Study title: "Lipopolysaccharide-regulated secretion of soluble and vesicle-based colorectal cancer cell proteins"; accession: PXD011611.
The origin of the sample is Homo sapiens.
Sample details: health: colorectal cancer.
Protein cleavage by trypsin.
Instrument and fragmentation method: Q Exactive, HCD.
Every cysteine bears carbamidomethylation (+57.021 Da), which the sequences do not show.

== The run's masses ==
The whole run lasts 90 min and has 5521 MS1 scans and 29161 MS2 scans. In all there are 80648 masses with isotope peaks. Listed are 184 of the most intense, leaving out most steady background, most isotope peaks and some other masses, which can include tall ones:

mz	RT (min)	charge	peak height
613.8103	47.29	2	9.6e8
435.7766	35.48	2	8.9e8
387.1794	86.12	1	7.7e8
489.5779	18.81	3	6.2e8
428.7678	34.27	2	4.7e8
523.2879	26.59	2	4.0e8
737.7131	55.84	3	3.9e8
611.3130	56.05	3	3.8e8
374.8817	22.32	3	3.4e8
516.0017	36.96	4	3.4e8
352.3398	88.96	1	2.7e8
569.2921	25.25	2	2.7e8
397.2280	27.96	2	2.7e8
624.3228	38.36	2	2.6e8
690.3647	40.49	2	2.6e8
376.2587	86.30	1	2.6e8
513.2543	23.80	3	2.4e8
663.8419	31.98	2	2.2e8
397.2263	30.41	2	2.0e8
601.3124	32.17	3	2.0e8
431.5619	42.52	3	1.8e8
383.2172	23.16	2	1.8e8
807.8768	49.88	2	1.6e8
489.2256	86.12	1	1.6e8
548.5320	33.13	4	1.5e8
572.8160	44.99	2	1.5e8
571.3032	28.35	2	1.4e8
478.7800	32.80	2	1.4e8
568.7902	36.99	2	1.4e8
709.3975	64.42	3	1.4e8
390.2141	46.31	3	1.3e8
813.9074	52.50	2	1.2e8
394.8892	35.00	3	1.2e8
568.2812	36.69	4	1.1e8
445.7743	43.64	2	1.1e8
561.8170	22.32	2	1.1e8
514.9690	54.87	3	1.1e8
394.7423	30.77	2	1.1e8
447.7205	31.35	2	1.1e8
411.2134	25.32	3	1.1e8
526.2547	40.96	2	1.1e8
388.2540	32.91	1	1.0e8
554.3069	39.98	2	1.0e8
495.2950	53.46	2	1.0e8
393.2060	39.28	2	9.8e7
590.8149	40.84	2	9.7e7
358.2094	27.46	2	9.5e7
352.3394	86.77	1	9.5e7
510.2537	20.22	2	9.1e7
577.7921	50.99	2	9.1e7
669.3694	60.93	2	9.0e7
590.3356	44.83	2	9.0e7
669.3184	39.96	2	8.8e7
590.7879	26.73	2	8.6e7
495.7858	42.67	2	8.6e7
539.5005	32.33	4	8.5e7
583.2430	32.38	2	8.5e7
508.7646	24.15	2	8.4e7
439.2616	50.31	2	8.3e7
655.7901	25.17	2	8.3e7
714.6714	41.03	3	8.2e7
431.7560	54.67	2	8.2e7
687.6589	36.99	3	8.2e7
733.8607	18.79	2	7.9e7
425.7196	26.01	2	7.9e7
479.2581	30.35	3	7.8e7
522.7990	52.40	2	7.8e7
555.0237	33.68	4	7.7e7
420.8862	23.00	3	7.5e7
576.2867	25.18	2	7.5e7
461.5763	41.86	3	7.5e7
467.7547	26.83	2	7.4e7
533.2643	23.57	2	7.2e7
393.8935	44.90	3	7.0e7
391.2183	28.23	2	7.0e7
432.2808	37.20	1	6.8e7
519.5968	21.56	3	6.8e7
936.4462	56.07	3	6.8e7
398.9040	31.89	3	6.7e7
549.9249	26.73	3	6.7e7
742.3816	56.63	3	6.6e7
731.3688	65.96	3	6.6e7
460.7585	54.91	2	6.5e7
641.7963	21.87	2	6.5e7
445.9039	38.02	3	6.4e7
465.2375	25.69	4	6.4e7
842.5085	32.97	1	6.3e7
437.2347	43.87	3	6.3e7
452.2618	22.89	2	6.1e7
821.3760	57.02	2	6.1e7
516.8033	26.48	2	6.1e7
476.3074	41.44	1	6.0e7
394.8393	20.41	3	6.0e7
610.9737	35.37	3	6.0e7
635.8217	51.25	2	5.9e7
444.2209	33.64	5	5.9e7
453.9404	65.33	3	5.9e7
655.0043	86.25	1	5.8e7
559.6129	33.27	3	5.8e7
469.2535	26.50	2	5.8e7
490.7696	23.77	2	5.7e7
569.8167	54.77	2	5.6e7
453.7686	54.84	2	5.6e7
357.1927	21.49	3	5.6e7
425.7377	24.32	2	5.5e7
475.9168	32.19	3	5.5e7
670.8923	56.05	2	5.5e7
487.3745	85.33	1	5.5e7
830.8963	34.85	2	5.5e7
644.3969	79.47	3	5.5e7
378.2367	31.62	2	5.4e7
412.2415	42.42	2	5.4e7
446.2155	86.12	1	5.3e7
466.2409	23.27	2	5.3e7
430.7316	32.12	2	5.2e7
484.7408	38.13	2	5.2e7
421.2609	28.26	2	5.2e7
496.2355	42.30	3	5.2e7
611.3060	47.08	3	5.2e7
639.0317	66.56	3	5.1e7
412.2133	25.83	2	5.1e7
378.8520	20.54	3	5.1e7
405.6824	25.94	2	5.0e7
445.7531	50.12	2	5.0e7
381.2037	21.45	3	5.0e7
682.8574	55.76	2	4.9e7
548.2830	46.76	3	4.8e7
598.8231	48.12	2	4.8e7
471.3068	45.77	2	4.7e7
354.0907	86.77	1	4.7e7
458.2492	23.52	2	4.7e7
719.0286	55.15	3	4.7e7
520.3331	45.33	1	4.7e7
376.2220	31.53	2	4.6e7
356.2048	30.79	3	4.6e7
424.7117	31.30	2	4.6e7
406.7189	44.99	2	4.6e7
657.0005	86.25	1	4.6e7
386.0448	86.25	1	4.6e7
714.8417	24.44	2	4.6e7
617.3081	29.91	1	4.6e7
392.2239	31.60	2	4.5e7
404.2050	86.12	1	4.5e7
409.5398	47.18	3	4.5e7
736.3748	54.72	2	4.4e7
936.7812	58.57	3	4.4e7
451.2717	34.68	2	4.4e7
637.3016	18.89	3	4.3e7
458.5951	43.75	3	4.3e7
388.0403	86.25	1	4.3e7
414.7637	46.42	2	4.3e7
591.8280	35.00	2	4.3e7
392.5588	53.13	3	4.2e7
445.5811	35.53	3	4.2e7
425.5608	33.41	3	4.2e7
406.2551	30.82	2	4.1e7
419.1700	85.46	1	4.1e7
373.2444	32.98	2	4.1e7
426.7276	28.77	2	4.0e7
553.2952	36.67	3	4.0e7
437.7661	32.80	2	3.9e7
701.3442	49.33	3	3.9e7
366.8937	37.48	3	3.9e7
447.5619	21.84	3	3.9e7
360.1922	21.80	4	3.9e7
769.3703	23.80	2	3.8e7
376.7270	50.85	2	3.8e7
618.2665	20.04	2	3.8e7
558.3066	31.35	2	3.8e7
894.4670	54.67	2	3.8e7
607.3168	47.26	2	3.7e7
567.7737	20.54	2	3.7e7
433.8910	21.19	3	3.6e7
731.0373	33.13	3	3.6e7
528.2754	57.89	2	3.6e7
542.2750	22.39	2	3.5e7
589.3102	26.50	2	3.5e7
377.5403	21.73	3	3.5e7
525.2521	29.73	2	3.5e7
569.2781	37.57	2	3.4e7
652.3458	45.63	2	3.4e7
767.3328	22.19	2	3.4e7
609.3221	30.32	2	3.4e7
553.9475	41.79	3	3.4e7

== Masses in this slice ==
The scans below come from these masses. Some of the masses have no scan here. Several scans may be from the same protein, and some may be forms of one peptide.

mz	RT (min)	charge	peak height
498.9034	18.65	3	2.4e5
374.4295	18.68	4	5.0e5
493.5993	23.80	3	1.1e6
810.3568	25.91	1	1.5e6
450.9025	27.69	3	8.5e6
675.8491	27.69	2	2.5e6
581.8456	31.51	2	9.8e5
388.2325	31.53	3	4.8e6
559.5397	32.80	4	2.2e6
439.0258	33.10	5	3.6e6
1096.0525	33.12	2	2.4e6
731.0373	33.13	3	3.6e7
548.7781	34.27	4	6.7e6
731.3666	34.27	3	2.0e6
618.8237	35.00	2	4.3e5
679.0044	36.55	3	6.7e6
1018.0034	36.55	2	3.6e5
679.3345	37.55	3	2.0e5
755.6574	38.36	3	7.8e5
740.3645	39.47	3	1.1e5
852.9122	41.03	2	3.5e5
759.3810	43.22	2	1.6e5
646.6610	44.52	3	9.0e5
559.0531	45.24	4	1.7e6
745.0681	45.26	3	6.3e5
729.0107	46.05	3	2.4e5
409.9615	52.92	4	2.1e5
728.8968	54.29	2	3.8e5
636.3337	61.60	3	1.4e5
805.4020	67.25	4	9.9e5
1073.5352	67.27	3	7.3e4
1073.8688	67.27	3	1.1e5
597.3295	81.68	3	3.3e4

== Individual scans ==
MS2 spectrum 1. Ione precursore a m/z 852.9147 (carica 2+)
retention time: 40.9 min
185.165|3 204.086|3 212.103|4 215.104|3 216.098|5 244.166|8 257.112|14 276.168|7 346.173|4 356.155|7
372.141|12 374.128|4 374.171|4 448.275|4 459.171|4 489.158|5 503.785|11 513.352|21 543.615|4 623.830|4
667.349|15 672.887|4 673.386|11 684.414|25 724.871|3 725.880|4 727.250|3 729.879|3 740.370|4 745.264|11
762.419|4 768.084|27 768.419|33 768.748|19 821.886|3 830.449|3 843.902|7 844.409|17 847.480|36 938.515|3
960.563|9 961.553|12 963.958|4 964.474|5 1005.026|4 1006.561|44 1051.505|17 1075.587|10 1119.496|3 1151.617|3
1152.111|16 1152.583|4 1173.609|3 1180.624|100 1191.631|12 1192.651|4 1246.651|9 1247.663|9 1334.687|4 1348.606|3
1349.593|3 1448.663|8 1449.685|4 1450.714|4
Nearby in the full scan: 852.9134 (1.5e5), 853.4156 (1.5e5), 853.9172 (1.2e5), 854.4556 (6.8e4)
Assigned peaks: 257.112 is b2, 372.141 is b3, 374.128 is internal DSGN, 459.171 is b4, 513.352 is y4, 623.830 is y11²⁺, 667.349 is y12²⁺, 684.414 is y6, 727.250 is b7-H2O, 745.264 is b7, 830.449 is y7-NH3, 843.902 is prec-H2O²⁺, 844.409 is prec-NH3²⁺, 847.480 is y7, 960.563 is y8, 1075.587 is y9, 1246.651 is y11, 1247.663 is y11 13C
Ranked matches:
1. (fo)-EVDSGNDIYGNPIKR (85%)

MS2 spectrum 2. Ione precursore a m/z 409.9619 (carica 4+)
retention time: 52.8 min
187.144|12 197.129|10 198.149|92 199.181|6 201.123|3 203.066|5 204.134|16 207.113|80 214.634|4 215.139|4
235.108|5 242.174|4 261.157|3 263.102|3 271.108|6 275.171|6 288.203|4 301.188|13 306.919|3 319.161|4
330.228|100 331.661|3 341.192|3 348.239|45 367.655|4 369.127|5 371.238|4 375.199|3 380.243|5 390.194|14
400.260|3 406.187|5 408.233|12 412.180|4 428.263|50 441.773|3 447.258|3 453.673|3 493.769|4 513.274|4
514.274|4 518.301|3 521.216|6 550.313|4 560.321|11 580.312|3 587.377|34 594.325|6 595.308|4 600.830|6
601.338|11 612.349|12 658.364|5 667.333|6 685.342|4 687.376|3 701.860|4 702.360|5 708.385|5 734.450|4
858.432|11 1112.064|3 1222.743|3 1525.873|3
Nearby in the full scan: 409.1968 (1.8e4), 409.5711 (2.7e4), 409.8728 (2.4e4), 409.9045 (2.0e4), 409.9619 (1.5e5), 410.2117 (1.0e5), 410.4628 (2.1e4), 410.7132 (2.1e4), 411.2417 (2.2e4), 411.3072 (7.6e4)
Assigned peaks: 204.134 is y2, 207.113 is a2, 235.108 is b2, 319.161 is y3, 390.194 is b7²⁺, 447.258 is y4, 493.769 is y8²⁺, 550.313 is y9²⁺, 594.325 is y5, 600.830 is y10²⁺, 701.860 is y12²⁺, 702.360 is y12²⁺ 13C, 858.432 is y7
Ranked matches:
1. SFSDTLKTYFKDGK (99%)

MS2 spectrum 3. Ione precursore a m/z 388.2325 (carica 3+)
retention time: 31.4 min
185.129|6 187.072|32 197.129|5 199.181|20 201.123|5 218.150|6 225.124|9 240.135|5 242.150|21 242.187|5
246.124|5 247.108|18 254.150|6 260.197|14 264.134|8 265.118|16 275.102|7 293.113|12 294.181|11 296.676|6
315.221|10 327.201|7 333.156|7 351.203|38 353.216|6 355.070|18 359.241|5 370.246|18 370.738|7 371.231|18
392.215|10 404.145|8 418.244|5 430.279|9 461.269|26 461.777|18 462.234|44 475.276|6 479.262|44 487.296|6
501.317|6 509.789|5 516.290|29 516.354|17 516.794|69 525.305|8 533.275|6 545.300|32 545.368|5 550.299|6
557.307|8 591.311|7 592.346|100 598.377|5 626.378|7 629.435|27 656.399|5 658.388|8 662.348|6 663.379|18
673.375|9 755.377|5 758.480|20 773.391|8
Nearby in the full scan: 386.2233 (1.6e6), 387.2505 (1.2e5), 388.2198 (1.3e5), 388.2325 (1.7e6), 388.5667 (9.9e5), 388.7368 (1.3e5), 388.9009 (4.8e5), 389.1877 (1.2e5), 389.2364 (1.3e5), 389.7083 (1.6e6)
Assigned peaks: 225.124 is b2-NH3, 242.150 is b2, 242.187 is y2-H2O, 260.197 is y2, 315.221 is y5²⁺, 370.246 is y3-H2O, 370.738 is y6-H2O²⁺, 371.231 is y3-NH3, 461.269 is y7²⁺, 516.354 is y4, 516.794 is y8-NH3²⁺, 525.305 is y8²⁺, 629.435 is y5, 758.480 is y6
Ranked matches:
1. IQYEIKQIK (99%)

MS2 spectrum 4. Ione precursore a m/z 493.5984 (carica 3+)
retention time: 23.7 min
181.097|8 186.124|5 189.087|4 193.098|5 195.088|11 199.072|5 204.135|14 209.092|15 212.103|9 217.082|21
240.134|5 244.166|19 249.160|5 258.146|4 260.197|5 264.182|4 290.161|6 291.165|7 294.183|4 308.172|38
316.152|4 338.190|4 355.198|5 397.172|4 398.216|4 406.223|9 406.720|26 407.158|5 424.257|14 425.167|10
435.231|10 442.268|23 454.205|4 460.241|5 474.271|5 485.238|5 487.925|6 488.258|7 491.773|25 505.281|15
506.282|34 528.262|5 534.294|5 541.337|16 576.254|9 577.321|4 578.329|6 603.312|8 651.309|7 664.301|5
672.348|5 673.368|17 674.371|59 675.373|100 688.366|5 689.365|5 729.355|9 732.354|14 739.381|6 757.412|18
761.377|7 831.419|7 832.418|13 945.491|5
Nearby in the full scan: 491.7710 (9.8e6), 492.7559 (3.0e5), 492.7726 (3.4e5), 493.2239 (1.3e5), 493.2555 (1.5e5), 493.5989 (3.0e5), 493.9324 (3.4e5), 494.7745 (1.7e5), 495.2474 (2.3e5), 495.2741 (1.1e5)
Assigned peaks: none made
Ranked matches: unassigned

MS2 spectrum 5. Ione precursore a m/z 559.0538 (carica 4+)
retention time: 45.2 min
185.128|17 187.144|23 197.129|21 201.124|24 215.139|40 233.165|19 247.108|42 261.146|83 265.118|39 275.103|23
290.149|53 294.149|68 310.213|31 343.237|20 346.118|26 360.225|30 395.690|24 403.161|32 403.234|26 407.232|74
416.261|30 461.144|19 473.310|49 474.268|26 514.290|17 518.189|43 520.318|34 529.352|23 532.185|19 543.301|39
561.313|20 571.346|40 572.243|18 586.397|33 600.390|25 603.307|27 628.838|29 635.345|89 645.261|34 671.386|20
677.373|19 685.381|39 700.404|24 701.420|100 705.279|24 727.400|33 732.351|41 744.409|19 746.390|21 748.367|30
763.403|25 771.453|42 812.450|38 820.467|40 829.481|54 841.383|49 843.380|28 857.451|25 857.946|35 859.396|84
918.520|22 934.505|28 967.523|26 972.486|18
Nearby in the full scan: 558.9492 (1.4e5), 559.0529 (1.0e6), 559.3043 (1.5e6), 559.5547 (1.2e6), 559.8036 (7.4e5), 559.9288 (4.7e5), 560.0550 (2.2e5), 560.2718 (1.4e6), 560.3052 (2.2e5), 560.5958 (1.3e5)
Assigned peaks: 290.149 is b3, 294.149 is y2, 343.237 is y3-CH4SO, 403.234 is b4, 407.232 is y3, 520.318 is y4, 571.346 is y5-CH4SO, 628.838 is b12²⁺, 635.345 is y5, 685.381 is b13²⁺, 727.400 is b14-NH3²⁺, 763.403 is y6, 857.451 is b16²⁺, 857.946 is b16²⁺ 13C
Ranked matches:
1. AAFIKAEKENPGLTQDIIM(ox)K (90%)

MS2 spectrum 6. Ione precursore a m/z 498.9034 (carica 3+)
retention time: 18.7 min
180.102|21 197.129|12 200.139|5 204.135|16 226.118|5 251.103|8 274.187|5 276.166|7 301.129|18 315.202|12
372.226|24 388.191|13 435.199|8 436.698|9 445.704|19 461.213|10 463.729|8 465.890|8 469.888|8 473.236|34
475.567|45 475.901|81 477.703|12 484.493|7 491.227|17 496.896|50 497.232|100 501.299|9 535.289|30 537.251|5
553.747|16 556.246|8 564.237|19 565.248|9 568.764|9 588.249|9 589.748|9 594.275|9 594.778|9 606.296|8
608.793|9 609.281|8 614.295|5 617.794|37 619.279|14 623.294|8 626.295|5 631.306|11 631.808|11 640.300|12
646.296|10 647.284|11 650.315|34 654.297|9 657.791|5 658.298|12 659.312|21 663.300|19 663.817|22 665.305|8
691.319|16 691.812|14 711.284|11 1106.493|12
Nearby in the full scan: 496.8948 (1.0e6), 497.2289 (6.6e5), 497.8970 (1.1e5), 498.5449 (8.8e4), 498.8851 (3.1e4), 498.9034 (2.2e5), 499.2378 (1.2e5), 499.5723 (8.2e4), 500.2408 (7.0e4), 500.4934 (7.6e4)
Assigned peaks: 197.129 is b2-CH4SO, 204.135 is y2, 461.213 is y11³⁺, 553.747 is y9²⁺, 608.793 is y10-H2O²⁺, 609.281 is y10-NH3²⁺, 617.794 is y10²⁺, 646.296 is b10²⁺, 659.312 is y11-CH4SO²⁺, 691.319 is y11²⁺, 1106.493 is y9
Ranked matches:
1. IM(ox)KDLDQCRDGK (90%)

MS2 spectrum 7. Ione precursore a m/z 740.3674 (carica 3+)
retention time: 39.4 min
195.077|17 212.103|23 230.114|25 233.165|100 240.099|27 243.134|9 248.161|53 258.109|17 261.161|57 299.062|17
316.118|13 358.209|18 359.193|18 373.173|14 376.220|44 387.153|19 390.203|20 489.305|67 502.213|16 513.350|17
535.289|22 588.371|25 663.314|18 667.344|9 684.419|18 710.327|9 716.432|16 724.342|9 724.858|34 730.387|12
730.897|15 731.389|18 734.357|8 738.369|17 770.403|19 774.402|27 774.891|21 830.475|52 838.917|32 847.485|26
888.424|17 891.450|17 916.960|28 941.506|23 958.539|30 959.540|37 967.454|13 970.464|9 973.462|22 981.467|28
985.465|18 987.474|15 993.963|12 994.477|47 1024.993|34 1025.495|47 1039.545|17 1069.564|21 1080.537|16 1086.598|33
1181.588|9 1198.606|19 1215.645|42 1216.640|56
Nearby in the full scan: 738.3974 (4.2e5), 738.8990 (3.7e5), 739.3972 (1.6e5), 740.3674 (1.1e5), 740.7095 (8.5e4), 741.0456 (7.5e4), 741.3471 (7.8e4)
Compared with scan 1, the neutral mass is about 514.27 Da heavier. Shared peaks include that scan's y4, y6, y7 and y12²⁺.
Assigned peaks: 513.350 is y4, 667.344 is y12²⁺, 684.419 is y6, 724.858 is y13²⁺, 734.357 is prec-H2O³⁺, 774.402 is y14²⁺, 838.917 is y15²⁺, 847.485 is y7, 916.960 is y16²⁺, 973.462 is b9, 981.467 is y17²⁺, 1024.993 is y18²⁺, 1025.495 is y18²⁺ 13C
Ranked matches:
1. AVSEK(fo)EVDSGNDIYGNPIKR (80%)
2. AVS(fo)EKEVDSGNDIYGNPIKR (5%)
The site of the modification is ambiguous.

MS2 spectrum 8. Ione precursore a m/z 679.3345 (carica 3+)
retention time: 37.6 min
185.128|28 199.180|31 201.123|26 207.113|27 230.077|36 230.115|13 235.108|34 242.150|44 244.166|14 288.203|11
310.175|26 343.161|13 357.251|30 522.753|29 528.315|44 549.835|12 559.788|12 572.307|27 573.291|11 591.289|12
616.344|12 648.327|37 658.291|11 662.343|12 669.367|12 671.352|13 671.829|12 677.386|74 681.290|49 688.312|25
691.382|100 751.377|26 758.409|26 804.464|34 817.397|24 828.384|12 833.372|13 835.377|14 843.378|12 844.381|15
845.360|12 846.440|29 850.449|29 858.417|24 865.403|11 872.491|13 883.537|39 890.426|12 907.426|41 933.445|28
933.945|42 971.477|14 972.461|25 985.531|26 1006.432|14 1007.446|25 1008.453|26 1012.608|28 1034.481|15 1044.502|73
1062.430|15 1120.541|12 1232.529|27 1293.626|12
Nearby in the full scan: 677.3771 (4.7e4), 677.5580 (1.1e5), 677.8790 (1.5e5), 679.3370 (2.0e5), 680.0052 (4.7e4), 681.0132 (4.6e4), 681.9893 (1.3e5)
Assigned peaks: 357.251 is y3, 528.315 is y5, 691.382 is y6, 804.464 is y7, 858.417 is b8, 933.445 is y17²⁺, 933.945 is y17²⁺ 13C, 1232.529 is b12
Ranked matches:
1. AVSEKEVDSGN(deam)DIYGNPIK (85%)

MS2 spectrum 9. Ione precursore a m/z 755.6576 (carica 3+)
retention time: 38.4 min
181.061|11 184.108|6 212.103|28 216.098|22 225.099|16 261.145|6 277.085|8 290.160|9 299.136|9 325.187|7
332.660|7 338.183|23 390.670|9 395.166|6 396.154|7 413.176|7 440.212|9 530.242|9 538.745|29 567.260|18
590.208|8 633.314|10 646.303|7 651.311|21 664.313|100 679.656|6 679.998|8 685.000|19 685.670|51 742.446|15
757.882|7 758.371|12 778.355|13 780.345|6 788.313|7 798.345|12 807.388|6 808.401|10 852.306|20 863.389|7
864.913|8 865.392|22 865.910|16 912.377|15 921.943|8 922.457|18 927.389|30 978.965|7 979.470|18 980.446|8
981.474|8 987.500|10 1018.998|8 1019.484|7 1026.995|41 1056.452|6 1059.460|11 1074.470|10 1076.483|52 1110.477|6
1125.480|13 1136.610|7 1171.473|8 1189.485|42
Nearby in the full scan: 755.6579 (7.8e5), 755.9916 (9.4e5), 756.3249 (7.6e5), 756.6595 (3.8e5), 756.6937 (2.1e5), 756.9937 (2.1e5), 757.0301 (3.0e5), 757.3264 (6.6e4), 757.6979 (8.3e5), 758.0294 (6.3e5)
Assigned peaks: 184.108 is internal PN-CO, 212.103 is internal PN, 225.099 is b2, 277.085 is internal EM(ox), 299.136 is internal PNS, 332.660 is y5²⁺, 338.183 is b3, 390.670 is b7-H2O²⁺, 413.176 is internal PNSN, 538.745 is y9²⁺, 567.260 is y4, 651.311 is b6, 664.313 is y5, 778.355 is y6, 798.345 is b7, 863.389 is b8-CH4SO, 865.392 is y7, 927.389 is b8, 1056.452 is b9-H2O, 1059.460 is y9-NH3, 1076.483 is y9, 1125.480 is b10-CH4SO, 1171.473 is b10-H2O, 1189.485 is b10
Ranked matches:
1. HSIPSEM(ox)EFDPNSNPPCYK (99%)

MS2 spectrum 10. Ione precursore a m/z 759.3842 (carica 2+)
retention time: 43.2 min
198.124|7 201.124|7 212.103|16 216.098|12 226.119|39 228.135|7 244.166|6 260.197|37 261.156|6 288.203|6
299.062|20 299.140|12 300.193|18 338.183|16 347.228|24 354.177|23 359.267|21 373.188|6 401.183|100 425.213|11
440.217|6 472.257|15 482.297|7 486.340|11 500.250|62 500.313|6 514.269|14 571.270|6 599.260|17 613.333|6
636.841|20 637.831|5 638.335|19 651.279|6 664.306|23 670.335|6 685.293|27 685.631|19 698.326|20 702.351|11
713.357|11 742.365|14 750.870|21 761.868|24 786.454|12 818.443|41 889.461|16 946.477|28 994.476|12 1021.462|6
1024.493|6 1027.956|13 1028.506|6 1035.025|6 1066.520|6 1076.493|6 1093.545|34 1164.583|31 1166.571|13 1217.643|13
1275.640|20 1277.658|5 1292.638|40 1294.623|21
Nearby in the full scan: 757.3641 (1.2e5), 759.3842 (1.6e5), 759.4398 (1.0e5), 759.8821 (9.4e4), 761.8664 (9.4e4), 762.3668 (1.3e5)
Assigned peaks: 198.124 is a2, 226.119 is b2, 288.203 is y2, 354.177 is b3, 425.213 is b4, 486.340 is y4, 750.870 is prec-NH3²⁺, 946.477 is y8, 1093.545 is y9, 1164.583 is y10, 1292.638 is y11
Ranked matches:
1. PQQAFCNADVVIR (99%)

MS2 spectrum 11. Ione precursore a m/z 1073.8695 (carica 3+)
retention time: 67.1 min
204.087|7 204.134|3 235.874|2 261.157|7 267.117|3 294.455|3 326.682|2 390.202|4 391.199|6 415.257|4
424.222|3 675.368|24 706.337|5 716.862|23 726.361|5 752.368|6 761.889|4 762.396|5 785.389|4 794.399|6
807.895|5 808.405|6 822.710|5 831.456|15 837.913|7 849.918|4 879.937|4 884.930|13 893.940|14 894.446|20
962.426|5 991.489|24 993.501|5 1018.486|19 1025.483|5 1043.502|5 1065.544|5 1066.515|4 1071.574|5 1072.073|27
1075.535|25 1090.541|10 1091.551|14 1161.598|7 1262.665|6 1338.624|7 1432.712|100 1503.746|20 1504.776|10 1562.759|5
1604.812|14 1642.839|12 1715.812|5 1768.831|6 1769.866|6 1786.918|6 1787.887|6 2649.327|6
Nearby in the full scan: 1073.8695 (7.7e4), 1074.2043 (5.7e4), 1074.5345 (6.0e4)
Assigned peaks: 204.134 is y2, 261.157 is y3, 267.117 is a2, 390.202 is internal IEF, 424.222 is internal FIY, 675.368 is y7, 706.337 is b6, 716.862 is y15²⁺, 726.361 is b12²⁺, 752.368 is y16²⁺, 794.399 is y17-NH3²⁺, 807.895 is b13²⁺, 831.456 is y9, 849.918 is b14-NH3²⁺, 884.930 is b15-H2O²⁺, 893.940 is b15²⁺, 894.446 is b15²⁺ 13C, 991.489 is y10, 1090.541 is y11, 1091.551 is y11 13C, 1161.598 is y12, 1338.624 is b11, 1432.712 is y15, 1503.746 is y16, 1604.812 is y17, 1715.812 is b14, 1768.831 is b15-H2O, 1769.866 is b15-NH3
Ranked matches:
1. M(ox)FKGPEKDIEFIYTAPSSAVCGVSLDVGGK isolated at M+1 (85%)
2. MFKGP(ox)EKDIEFIYTAPSSAVCGVSLDVGGK isolated at M+1 (5%)
The site of the modification is ambiguous.

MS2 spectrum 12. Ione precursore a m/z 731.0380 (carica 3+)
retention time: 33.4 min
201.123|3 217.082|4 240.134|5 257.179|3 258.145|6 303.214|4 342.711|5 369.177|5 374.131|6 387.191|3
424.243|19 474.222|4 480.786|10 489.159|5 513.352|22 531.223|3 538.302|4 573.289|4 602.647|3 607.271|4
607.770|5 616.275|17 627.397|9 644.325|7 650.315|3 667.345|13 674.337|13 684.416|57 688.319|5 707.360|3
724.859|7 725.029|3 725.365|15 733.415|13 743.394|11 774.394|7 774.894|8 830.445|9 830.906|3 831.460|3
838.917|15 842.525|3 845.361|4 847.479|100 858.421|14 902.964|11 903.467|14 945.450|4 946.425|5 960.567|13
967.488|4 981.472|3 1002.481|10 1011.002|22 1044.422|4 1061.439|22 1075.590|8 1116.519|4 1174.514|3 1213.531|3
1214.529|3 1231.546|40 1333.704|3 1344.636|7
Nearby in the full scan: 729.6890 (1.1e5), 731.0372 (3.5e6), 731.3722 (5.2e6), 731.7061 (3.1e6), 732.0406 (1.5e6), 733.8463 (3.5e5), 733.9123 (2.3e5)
Against scan 1, the neutral mass is about 486.28 Da heavier. Recurring here: scan 1's y4, y6, y7, y8, y9 and y12²⁺. Moved by the same mass: that scan's b2 to 743.394 (b7 here), b3 to 858.421 (b8 here), b4 to 945.450 (b9 here), b7 to 1231.546 (b12 here).
Assigned peaks: 217.082 is internal SE, 240.134 is b3-H2O, 257.179 is y4²⁺, 258.145 is b3, 303.214 is y2, 342.711 is y6²⁺, 369.177 is b4-H2O, 374.131 is internal DSGN, 387.191 is b4, 424.243 is y7²⁺, 474.222 is internal SEKE, 480.786 is y8²⁺, 513.352 is y4, 538.302 is y9²⁺, 607.271 is b12-H2O²⁺, 607.770 is b12-H2O²⁺ 13C, 616.275 is b12²⁺, 627.397 is y5, 644.325 is b6, 667.345 is y12²⁺, 674.337 is y18³⁺, 684.416 is y6, 707.360 is y19³⁺, 724.859 is y13²⁺, 725.029 is prec-H2O³⁺, 725.365 is prec-NH3³⁺, 743.394 is b7, 774.394 is y14²⁺, 774.894 is y14²⁺ 13C, 838.917 is y15²⁺, 847.479 is y7, 858.421 is b8, 902.964 is y16²⁺, 903.467 is y16²⁺ 13C, 945.450 is b9, 960.567 is y8, 967.488 is y17²⁺, 1002.481 is b10, 1011.002 is y18²⁺, 1075.590 is y9, 1116.519 is b11, 1213.531 is b12-H2O, 1214.529 is b12-NH3, 1231.546 is b12, 1344.636 is b13
Ranked matches:
1. AVSEKEVDSGNDIYGNPIKR (99%)

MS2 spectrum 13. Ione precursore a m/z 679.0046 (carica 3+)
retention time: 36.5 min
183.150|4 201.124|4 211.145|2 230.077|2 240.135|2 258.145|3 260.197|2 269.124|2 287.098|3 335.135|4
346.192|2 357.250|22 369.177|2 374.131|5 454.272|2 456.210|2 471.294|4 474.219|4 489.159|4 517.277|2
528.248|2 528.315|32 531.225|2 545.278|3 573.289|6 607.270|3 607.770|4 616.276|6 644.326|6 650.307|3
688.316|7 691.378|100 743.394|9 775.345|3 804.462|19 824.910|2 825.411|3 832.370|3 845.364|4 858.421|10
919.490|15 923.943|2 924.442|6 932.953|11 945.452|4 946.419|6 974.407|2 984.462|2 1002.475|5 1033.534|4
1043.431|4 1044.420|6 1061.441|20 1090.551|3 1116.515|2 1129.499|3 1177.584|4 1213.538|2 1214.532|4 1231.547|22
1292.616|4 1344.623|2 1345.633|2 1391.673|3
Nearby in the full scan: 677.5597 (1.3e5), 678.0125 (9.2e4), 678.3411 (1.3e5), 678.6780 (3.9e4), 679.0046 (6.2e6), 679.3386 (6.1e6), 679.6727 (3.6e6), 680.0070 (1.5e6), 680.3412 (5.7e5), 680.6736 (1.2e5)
Relative to scan 8, this peptide measures about 0.99 Da lighter. The peaks in common include that scan's b8, y3, y5, y6 and y7. Shifted by that mass, divided by the ion's charge: that scan's b12 to 1231.547, y17²⁺ to 932.953.
Assigned peaks: 183.150 is internal PI-CO, 211.145 is internal PI, 230.077 is internal ND, 240.135 is b3-H2O, 258.145 is b3, 260.197 is y2, 269.124 is internal GNP, 287.098 is internal GND, 335.135 is internal YGN, 346.192 is y6²⁺, 357.250 is y3, 369.177 is b4-H2O, 374.131 is internal DSGN, 471.294 is y4, 474.219 is internal SEKE, 528.315 is y5, 607.270 is b12-H2O²⁺, 607.770 is b12-H2O²⁺ 13C, 616.276 is b12²⁺, 644.326 is b6, 691.378 is y6, 743.394 is b7, 804.462 is y7, 824.910 is y15²⁺, 825.411 is y15²⁺ 13C, 858.421 is b8, 919.490 is y8, 923.943 is y17-H2O²⁺, 924.442 is y17-NH3²⁺, 932.953 is y17²⁺, 945.452 is b9, 984.462 is b10-H2O, 1002.475 is b10, 1033.534 is y9, 1090.551 is y10, 1116.515 is b11, 1177.584 is y11, 1213.538 is b12-H2O, 1231.547 is b12, 1292.616 is y12, 1344.623 is b13, 1345.633 is b13 13C, 1391.673 is y13
Ranked matches:
1. AVSEKEVDSGNDIYGNPIK (99%)

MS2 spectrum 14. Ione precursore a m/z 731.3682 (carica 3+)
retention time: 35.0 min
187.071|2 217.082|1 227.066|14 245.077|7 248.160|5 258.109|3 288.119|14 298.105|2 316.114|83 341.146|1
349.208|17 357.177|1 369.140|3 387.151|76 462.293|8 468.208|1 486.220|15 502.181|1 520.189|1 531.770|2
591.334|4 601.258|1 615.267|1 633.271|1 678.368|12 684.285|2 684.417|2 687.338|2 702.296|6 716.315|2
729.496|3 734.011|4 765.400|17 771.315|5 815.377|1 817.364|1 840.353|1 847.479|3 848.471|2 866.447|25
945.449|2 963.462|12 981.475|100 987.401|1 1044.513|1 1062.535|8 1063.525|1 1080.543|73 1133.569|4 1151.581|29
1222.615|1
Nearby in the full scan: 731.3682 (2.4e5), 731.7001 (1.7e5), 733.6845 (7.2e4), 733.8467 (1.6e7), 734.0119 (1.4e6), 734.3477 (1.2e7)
Assigned peaks: 684.417 is y6, 847.479 is y7, 945.449 is b9
Ranked matches:
1. AVSEKEVDSGN(deam)DIYGNPIKR (35%)
2. AVSEKEVDSGNDIYGNPIKR isolated at M+1 (20%)
The 1 Da shift has two readings: isotope or deamidation.

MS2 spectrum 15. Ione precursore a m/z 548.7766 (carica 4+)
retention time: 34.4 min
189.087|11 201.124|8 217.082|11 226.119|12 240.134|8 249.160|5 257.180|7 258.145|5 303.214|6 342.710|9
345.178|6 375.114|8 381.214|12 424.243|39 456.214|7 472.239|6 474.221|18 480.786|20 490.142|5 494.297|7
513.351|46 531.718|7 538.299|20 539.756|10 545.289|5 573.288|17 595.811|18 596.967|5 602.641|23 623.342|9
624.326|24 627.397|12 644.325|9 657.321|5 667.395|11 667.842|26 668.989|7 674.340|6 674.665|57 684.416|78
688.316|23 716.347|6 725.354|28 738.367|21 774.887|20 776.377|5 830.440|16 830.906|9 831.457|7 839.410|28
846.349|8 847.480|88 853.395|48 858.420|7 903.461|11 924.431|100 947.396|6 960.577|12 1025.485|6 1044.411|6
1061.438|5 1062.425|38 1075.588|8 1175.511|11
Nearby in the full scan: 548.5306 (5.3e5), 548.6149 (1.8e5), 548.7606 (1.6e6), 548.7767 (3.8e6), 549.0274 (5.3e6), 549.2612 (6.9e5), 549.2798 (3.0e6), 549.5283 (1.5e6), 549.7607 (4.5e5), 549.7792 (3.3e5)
Compared with scan 12, this peptide measures about 0.99 Da heavier. The peaks in common include that scan's y5, y6, y6²⁺, y7, y7²⁺, y8²⁺, y9 and y9²⁺. Moved by the same mass, divided by the ion's charge: scan 12's y12²⁺ to 667.842, y13²⁺ to 725.354, y14²⁺ to 774.887, y15²⁺ to 839.410, y16²⁺ to 903.461.
Assigned peaks: 189.087 is internal SE-CO, 217.082 is internal SE, 240.134 is b3-H2O, 257.180 is y4²⁺, 258.145 is b3, 303.214 is y2, 342.710 is y6²⁺, 345.178 is internal SEK, 375.114 is internal DSGN(deam), 424.243 is y7²⁺, 472.239 is internal KEVD, 474.221 is internal SEKE, 480.786 is y8²⁺, 513.351 is y4, 538.299 is y9²⁺, 595.811 is y10²⁺, 602.641 is y16³⁺, 624.326 is y11²⁺, 627.397 is y5, 644.325 is b6, 667.395 is y6-NH3, 667.842 is y12²⁺, 674.665 is y18³⁺, 684.416 is y6, 716.347 is y13-H2O²⁺, 725.354 is y13²⁺, 774.887 is y14²⁺, 839.410 is y15²⁺, 847.480 is y7, 858.420 is b8, 903.461 is y16²⁺, 1075.588 is y9
Ranked matches:
1. AVSEKEVDSGN(deam)DIYGNPIKR (99%)

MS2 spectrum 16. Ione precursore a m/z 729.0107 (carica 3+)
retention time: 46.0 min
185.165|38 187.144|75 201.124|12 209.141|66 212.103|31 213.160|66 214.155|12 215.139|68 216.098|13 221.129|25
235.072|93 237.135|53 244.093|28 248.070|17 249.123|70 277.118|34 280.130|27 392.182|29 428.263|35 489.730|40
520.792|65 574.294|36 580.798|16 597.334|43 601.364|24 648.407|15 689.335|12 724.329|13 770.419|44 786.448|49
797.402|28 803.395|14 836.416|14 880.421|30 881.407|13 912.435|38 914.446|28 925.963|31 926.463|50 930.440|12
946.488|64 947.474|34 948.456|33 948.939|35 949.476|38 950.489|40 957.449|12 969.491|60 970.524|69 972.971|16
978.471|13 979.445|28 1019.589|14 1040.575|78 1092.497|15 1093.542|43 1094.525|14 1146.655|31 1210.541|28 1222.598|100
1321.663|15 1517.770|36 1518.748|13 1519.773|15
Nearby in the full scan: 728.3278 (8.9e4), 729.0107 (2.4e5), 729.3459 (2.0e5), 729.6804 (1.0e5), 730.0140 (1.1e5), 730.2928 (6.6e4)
Assigned peaks: 248.070 is b2, 601.364 is y5, 786.448 is y7, 925.963 is y16²⁺, 926.463 is y16²⁺ 13C, 946.488 is y8, 969.491 is y17²⁺, 1092.497 is b10, 1093.542 is y9, 1517.770 is y13
Ranked matches:
1. SCSPVHPQQAFCNADVVIR (90%)

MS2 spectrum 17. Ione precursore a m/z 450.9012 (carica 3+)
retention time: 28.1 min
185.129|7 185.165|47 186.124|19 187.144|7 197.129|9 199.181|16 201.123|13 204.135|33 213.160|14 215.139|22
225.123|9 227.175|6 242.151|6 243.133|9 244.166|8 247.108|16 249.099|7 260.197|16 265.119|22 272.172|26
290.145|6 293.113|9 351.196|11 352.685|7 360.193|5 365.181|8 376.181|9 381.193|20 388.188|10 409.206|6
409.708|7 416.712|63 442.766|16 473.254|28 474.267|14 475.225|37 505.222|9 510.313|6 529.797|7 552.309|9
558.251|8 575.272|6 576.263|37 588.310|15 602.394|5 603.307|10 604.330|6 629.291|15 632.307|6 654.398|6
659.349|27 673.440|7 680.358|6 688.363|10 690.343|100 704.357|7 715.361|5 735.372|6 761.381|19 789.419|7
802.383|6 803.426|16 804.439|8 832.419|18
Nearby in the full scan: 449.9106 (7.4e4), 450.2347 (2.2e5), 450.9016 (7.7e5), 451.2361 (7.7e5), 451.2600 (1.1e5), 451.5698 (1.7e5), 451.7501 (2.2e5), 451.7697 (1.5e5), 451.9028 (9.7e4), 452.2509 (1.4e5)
Assigned peaks: 186.124 is y2-H2O, 204.135 is y2, 242.151 is internal IAG, 265.119 is a2, 293.113 is b2, 352.685 is y7²⁺, 376.181 is y4, 381.193 is y8²⁺, 388.188 is b3-H2O, 416.712 is y9²⁺, 473.254 is y10²⁺, 505.222 is y5, 529.797 is y11²⁺, 558.251 is y6-H2O, 576.263 is y6, 704.357 is y7, 761.381 is y8, 832.419 is y9
Ranked matches:
1. EYLIAGKAEGDGK (99%)
Probably co-isolated: VLSEDAIR [z=2] - 213.160 is b2, 474.267 is y4, 603.307 is y5, 690.343 is y6, 803.426 is y7

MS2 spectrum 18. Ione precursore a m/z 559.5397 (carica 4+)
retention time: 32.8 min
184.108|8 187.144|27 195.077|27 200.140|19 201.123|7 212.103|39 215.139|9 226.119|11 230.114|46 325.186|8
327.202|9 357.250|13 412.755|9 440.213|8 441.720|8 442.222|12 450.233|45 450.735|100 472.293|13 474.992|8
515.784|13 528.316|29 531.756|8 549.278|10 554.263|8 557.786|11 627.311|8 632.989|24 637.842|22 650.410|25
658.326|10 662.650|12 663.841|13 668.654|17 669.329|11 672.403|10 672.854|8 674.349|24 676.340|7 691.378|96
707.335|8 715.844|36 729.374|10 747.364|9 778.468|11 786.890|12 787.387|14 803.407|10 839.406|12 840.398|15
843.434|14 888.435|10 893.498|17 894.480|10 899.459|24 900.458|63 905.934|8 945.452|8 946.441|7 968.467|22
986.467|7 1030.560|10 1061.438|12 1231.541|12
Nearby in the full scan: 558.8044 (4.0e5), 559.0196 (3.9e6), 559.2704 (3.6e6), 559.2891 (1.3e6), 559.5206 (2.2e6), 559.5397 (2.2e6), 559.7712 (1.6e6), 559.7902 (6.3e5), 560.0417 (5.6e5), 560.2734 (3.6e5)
Assigned peaks: 200.140 is b2, 325.186 is internal NPI, 357.250 is y3, 528.316 is y5, 658.326 is b13²⁺, 674.349 is y6-NH3, 691.378 is y6, 707.335 is b14-NH3²⁺, 715.844 is b14²⁺
Ranked matches:
1. AKAVSEKEVDSGNDIYGNPIK isolated at M+1 (90%)

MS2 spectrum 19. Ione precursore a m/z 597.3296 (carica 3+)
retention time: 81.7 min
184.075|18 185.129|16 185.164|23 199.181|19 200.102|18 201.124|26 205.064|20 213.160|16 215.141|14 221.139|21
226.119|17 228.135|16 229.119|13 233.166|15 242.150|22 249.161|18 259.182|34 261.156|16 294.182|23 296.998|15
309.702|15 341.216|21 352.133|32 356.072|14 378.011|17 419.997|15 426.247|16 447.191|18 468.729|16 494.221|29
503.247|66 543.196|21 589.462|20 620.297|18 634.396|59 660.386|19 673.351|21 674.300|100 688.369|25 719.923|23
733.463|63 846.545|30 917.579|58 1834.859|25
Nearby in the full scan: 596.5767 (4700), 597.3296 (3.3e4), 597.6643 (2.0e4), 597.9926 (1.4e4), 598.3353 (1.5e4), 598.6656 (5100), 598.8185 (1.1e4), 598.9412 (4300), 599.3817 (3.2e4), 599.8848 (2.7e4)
Assigned peaks: 200.102 is internal GAA, 205.064 is b2, 226.119 is internal PGA, 261.156 is y4²⁺, 294.182 is y2, 341.216 is internal VLQ, 352.133 is b3, 634.396 is y5, 674.300 is b7, 719.923 is y14²⁺, 733.463 is y6, 846.545 is y7, 917.579 is y8
Ranked matches:
1. M(ox)GFPPGAAQALVLQVFK (99%)

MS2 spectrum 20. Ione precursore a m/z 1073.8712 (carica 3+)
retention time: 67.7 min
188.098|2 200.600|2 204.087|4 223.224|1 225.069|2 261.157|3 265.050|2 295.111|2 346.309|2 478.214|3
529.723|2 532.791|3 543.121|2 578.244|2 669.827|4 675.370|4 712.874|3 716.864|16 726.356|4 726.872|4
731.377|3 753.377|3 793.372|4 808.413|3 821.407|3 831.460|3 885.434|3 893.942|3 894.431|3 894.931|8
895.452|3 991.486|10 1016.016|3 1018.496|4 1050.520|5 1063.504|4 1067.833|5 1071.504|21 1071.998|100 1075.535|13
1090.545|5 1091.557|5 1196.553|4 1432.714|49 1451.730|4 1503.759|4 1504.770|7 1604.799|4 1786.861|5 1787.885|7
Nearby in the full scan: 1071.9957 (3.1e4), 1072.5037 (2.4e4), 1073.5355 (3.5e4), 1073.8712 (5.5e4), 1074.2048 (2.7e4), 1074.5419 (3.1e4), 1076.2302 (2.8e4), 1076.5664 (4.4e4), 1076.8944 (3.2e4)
Assigned peaks: 261.157 is y3, 295.111 is b2, 669.827 is b11²⁺, 675.370 is y7, 716.864 is y15²⁺, 831.460 is y9, 885.434 is b15-NH3²⁺, 893.942 is b15²⁺, 991.486 is y10, 1432.714 is y15, 1451.730 is b12, 1503.759 is y16, 1504.770 is y16 13C, 1604.799 is y17, 1786.861 is b15
Ranked matches:
1. M(ox)FKGPEKDIEFIYTAPSSAVCGVSLDVGGK isolated at M+1 (90%)

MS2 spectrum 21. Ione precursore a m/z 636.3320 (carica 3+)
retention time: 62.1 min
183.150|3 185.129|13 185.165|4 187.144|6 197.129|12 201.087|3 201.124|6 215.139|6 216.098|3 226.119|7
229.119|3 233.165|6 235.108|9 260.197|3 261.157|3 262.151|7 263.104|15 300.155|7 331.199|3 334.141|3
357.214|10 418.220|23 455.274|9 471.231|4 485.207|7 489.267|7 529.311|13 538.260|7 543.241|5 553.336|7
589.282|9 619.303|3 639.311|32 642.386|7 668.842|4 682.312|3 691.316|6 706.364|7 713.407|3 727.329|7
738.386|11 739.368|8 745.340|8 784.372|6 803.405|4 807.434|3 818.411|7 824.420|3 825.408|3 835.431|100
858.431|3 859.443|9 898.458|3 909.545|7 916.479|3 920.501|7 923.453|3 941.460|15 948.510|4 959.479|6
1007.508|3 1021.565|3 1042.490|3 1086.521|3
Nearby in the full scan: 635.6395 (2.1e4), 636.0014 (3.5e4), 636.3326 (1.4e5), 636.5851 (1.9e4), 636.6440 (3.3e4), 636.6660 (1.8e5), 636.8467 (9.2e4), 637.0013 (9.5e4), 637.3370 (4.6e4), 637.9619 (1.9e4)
Assigned peaks: 185.129 is b2, 187.144 is internal IT-CO, 197.129 is internal PV, 201.124 is internal VT, 215.139 is internal IT, 216.098 is internal QS, 262.151 is y2, 418.220 is y7²⁺, 538.260 is y4, 639.311 is y5, 727.329 is b7-NH3, 738.386 is y6, 818.411 is y7-NH3, 835.431 is y7, 941.460 is b9-NH3, 948.510 is y8
Ranked matches:
1. LATQSNEITIPVTFESR isolated at M+1 (90%)

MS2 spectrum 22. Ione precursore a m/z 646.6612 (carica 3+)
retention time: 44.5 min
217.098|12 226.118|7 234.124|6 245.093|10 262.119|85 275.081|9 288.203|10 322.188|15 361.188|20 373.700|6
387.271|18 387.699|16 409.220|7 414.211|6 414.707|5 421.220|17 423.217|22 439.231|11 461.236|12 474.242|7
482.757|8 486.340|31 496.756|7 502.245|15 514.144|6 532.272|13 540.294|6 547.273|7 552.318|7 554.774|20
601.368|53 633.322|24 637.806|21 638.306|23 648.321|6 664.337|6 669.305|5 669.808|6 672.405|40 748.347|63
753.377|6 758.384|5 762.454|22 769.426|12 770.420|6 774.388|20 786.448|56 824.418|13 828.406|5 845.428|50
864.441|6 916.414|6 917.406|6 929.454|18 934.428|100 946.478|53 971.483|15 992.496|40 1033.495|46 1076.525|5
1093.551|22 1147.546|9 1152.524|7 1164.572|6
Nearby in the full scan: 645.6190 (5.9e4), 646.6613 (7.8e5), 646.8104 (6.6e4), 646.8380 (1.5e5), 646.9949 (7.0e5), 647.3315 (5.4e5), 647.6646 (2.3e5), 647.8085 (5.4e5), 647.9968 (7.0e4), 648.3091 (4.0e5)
Relative to scan 16, the neutral mass is about 247.05 Da lighter. Recurring here: that scan's y5, y7, y8 and y9.
Assigned peaks: 226.118 is internal PQ, 275.081 is internal CN, 288.203 is y2, 387.271 is y3, 387.699 is b7²⁺, 414.211 is b8-H2O²⁺, 414.707 is b8-NH3²⁺, 421.220 is b4, 423.217 is b8²⁺, 486.340 is y4, 496.756 is b9²⁺, 547.273 is y9²⁺, 601.368 is y5, 638.306 is y11-NH3²⁺, 669.305 is b12²⁺, 669.808 is b12²⁺ 13C, 672.405 is y6, 769.426 is y7-NH3, 774.388 is b7, 786.448 is y7, 828.406 is b8-NH3, 845.428 is b8, 929.454 is y8-NH3, 946.478 is y8, 992.496 is b9, 1076.525 is y9-NH3, 1093.551 is y9, 1152.524 is b10
Ranked matches:
1. SPVHPQQAFCNADVVIR (99%)

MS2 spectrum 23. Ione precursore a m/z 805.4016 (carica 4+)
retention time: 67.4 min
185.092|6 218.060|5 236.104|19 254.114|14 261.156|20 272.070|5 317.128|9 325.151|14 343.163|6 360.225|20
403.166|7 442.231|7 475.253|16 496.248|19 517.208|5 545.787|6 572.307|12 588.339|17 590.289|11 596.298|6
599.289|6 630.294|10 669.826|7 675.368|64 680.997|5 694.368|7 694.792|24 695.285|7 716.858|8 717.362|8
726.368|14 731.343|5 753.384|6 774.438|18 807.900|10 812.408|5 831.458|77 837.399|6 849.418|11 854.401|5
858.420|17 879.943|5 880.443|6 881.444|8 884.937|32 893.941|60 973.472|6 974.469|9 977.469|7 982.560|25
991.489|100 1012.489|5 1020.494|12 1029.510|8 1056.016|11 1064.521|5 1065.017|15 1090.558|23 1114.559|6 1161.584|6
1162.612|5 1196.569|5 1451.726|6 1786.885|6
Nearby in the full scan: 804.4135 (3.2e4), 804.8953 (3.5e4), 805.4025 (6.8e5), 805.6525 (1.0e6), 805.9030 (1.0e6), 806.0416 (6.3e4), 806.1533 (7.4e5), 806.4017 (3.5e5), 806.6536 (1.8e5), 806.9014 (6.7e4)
Assigned peaks: 185.092 is internal PS, 218.060 is internal CG, 261.156 is y3, 317.128 is internal VCG, 343.163 is internal APSS, 360.225 is y4, 442.231 is internal PSSAV, 475.253 is y5, 496.248 is y10²⁺, 545.787 is y11²⁺, 588.339 is y6, 669.826 is b11²⁺, 675.368 is y7, 716.858 is y15²⁺, 717.362 is b12-H2O²⁺, 726.368 is b12²⁺, 774.438 is y8, 807.900 is b13²⁺, 831.458 is y9, 849.418 is b14-H2O²⁺, 858.420 is b14²⁺, 881.444 is y25³⁺, 884.937 is b15-H2O²⁺, 893.941 is b15²⁺, 973.472 is y10-H2O, 974.469 is y10-NH3, 977.469 is b17-NH3²⁺, 991.489 is y10, 1020.494 is b18-H2O²⁺, 1029.510 is b18²⁺, 1056.016 is b19-H2O²⁺, 1065.017 is b19²⁺, 1090.558 is y11, 1114.559 is b20²⁺, 1161.584 is y12, 1451.726 is b12, 1786.885 is b15
Ranked matches:
1. M(ox)FKGPEKDIEFIYTAPSSAVCGVSLDVGGK (99%)

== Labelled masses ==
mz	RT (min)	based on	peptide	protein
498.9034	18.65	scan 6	IM(ox)KDLDQCRDGK	S100A10
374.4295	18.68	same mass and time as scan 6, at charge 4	IM(ox)KDLDQCRDGK	S100A10
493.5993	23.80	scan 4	no label	-
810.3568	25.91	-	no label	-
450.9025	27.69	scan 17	EYLIAGKAEGDGK	TIMP2
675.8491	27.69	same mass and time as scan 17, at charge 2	EYLIAGKAEGDGK	TIMP2
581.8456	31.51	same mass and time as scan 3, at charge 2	IQYEIKQIK	TIMP2
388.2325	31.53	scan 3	IQYEIKQIK	TIMP2
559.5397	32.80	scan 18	AKAVSEKEVDSGNDIYGNPIK isolated at M+1	TIMP2
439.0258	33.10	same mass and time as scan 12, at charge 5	AVSEKEVDSGNDIYGNPIKR	TIMP2
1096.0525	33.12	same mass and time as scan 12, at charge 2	AVSEKEVDSGNDIYGNPIKR	TIMP2
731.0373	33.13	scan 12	AVSEKEVDSGNDIYGNPIKR	TIMP2
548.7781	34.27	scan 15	AVSEKEVDSGN(deam)DIYGNPIKR	TIMP2
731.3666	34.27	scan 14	AVSEKEVDSGN(deam)DIYGNPIKR (only a guess)	TIMP2, if the peptide is right
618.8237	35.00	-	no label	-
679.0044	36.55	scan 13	AVSEKEVDSGNDIYGNPIK	TIMP2
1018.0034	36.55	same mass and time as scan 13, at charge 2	AVSEKEVDSGNDIYGNPIK	TIMP2
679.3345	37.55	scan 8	AVSEKEVDSGN(deam)DIYGNPIK	TIMP2
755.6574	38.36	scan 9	HSIPSEM(ox)EFDPNSNPPCYK	POLR2G
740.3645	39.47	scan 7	AVSEK(fo)EVDSGNDIYGNPIKR (site uncertain)	TIMP2
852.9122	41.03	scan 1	(fo)-EVDSGNDIYGNPIKR	TIMP2
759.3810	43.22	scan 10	PQQAFCNADVVIR	TIMP2
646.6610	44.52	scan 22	SPVHPQQAFCNADVVIR	TIMP2
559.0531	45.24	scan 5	AAFIKAEKENPGLTQDIIM(ox)K	PDCD10
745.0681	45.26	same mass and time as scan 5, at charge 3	AAFIKAEKENPGLTQDIIM(ox)K	PDCD10
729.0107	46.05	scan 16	SCSPVHPQQAFCNADVVIR	TIMP2
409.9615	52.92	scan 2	SFSDTLKTYFKDGK	PDCD10
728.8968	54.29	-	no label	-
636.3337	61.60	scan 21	LATQSNEITIPVTFESR isolated at M+1	HSPB1
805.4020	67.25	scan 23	M(ox)FKGPEKDIEFIYTAPSSAVCGVSLDVGGK	TIMP2
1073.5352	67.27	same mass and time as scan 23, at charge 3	M(ox)FKGPEKDIEFIYTAPSSAVCGVSLDVGGK	TIMP2
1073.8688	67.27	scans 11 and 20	M(ox)FKGPEKDIEFIYTAPSSAVCGVSLDVGGK isolated at M+1	TIMP2
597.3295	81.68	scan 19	M(ox)GFPPGAAQALVLQVFK	NUDCD3

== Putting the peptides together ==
- Scans 1, 3, 7, 8, 10, 11, 12, 13, 15, 16, 17, 18, 20, 22 and 23: 10 peptides of Metalloproteinase inhibitor 2 (TIMP2, P16035). These scans cover residues 28-107 and 109-121 of its 220 residues. Scan 14 may belong here too.
- Scans 2 and 5: 2 peptides of Programmed cell death protein 10 (PDCD10, Q9BUL8). These scans cover residues 46-65 and 173-186 of its 212 residues.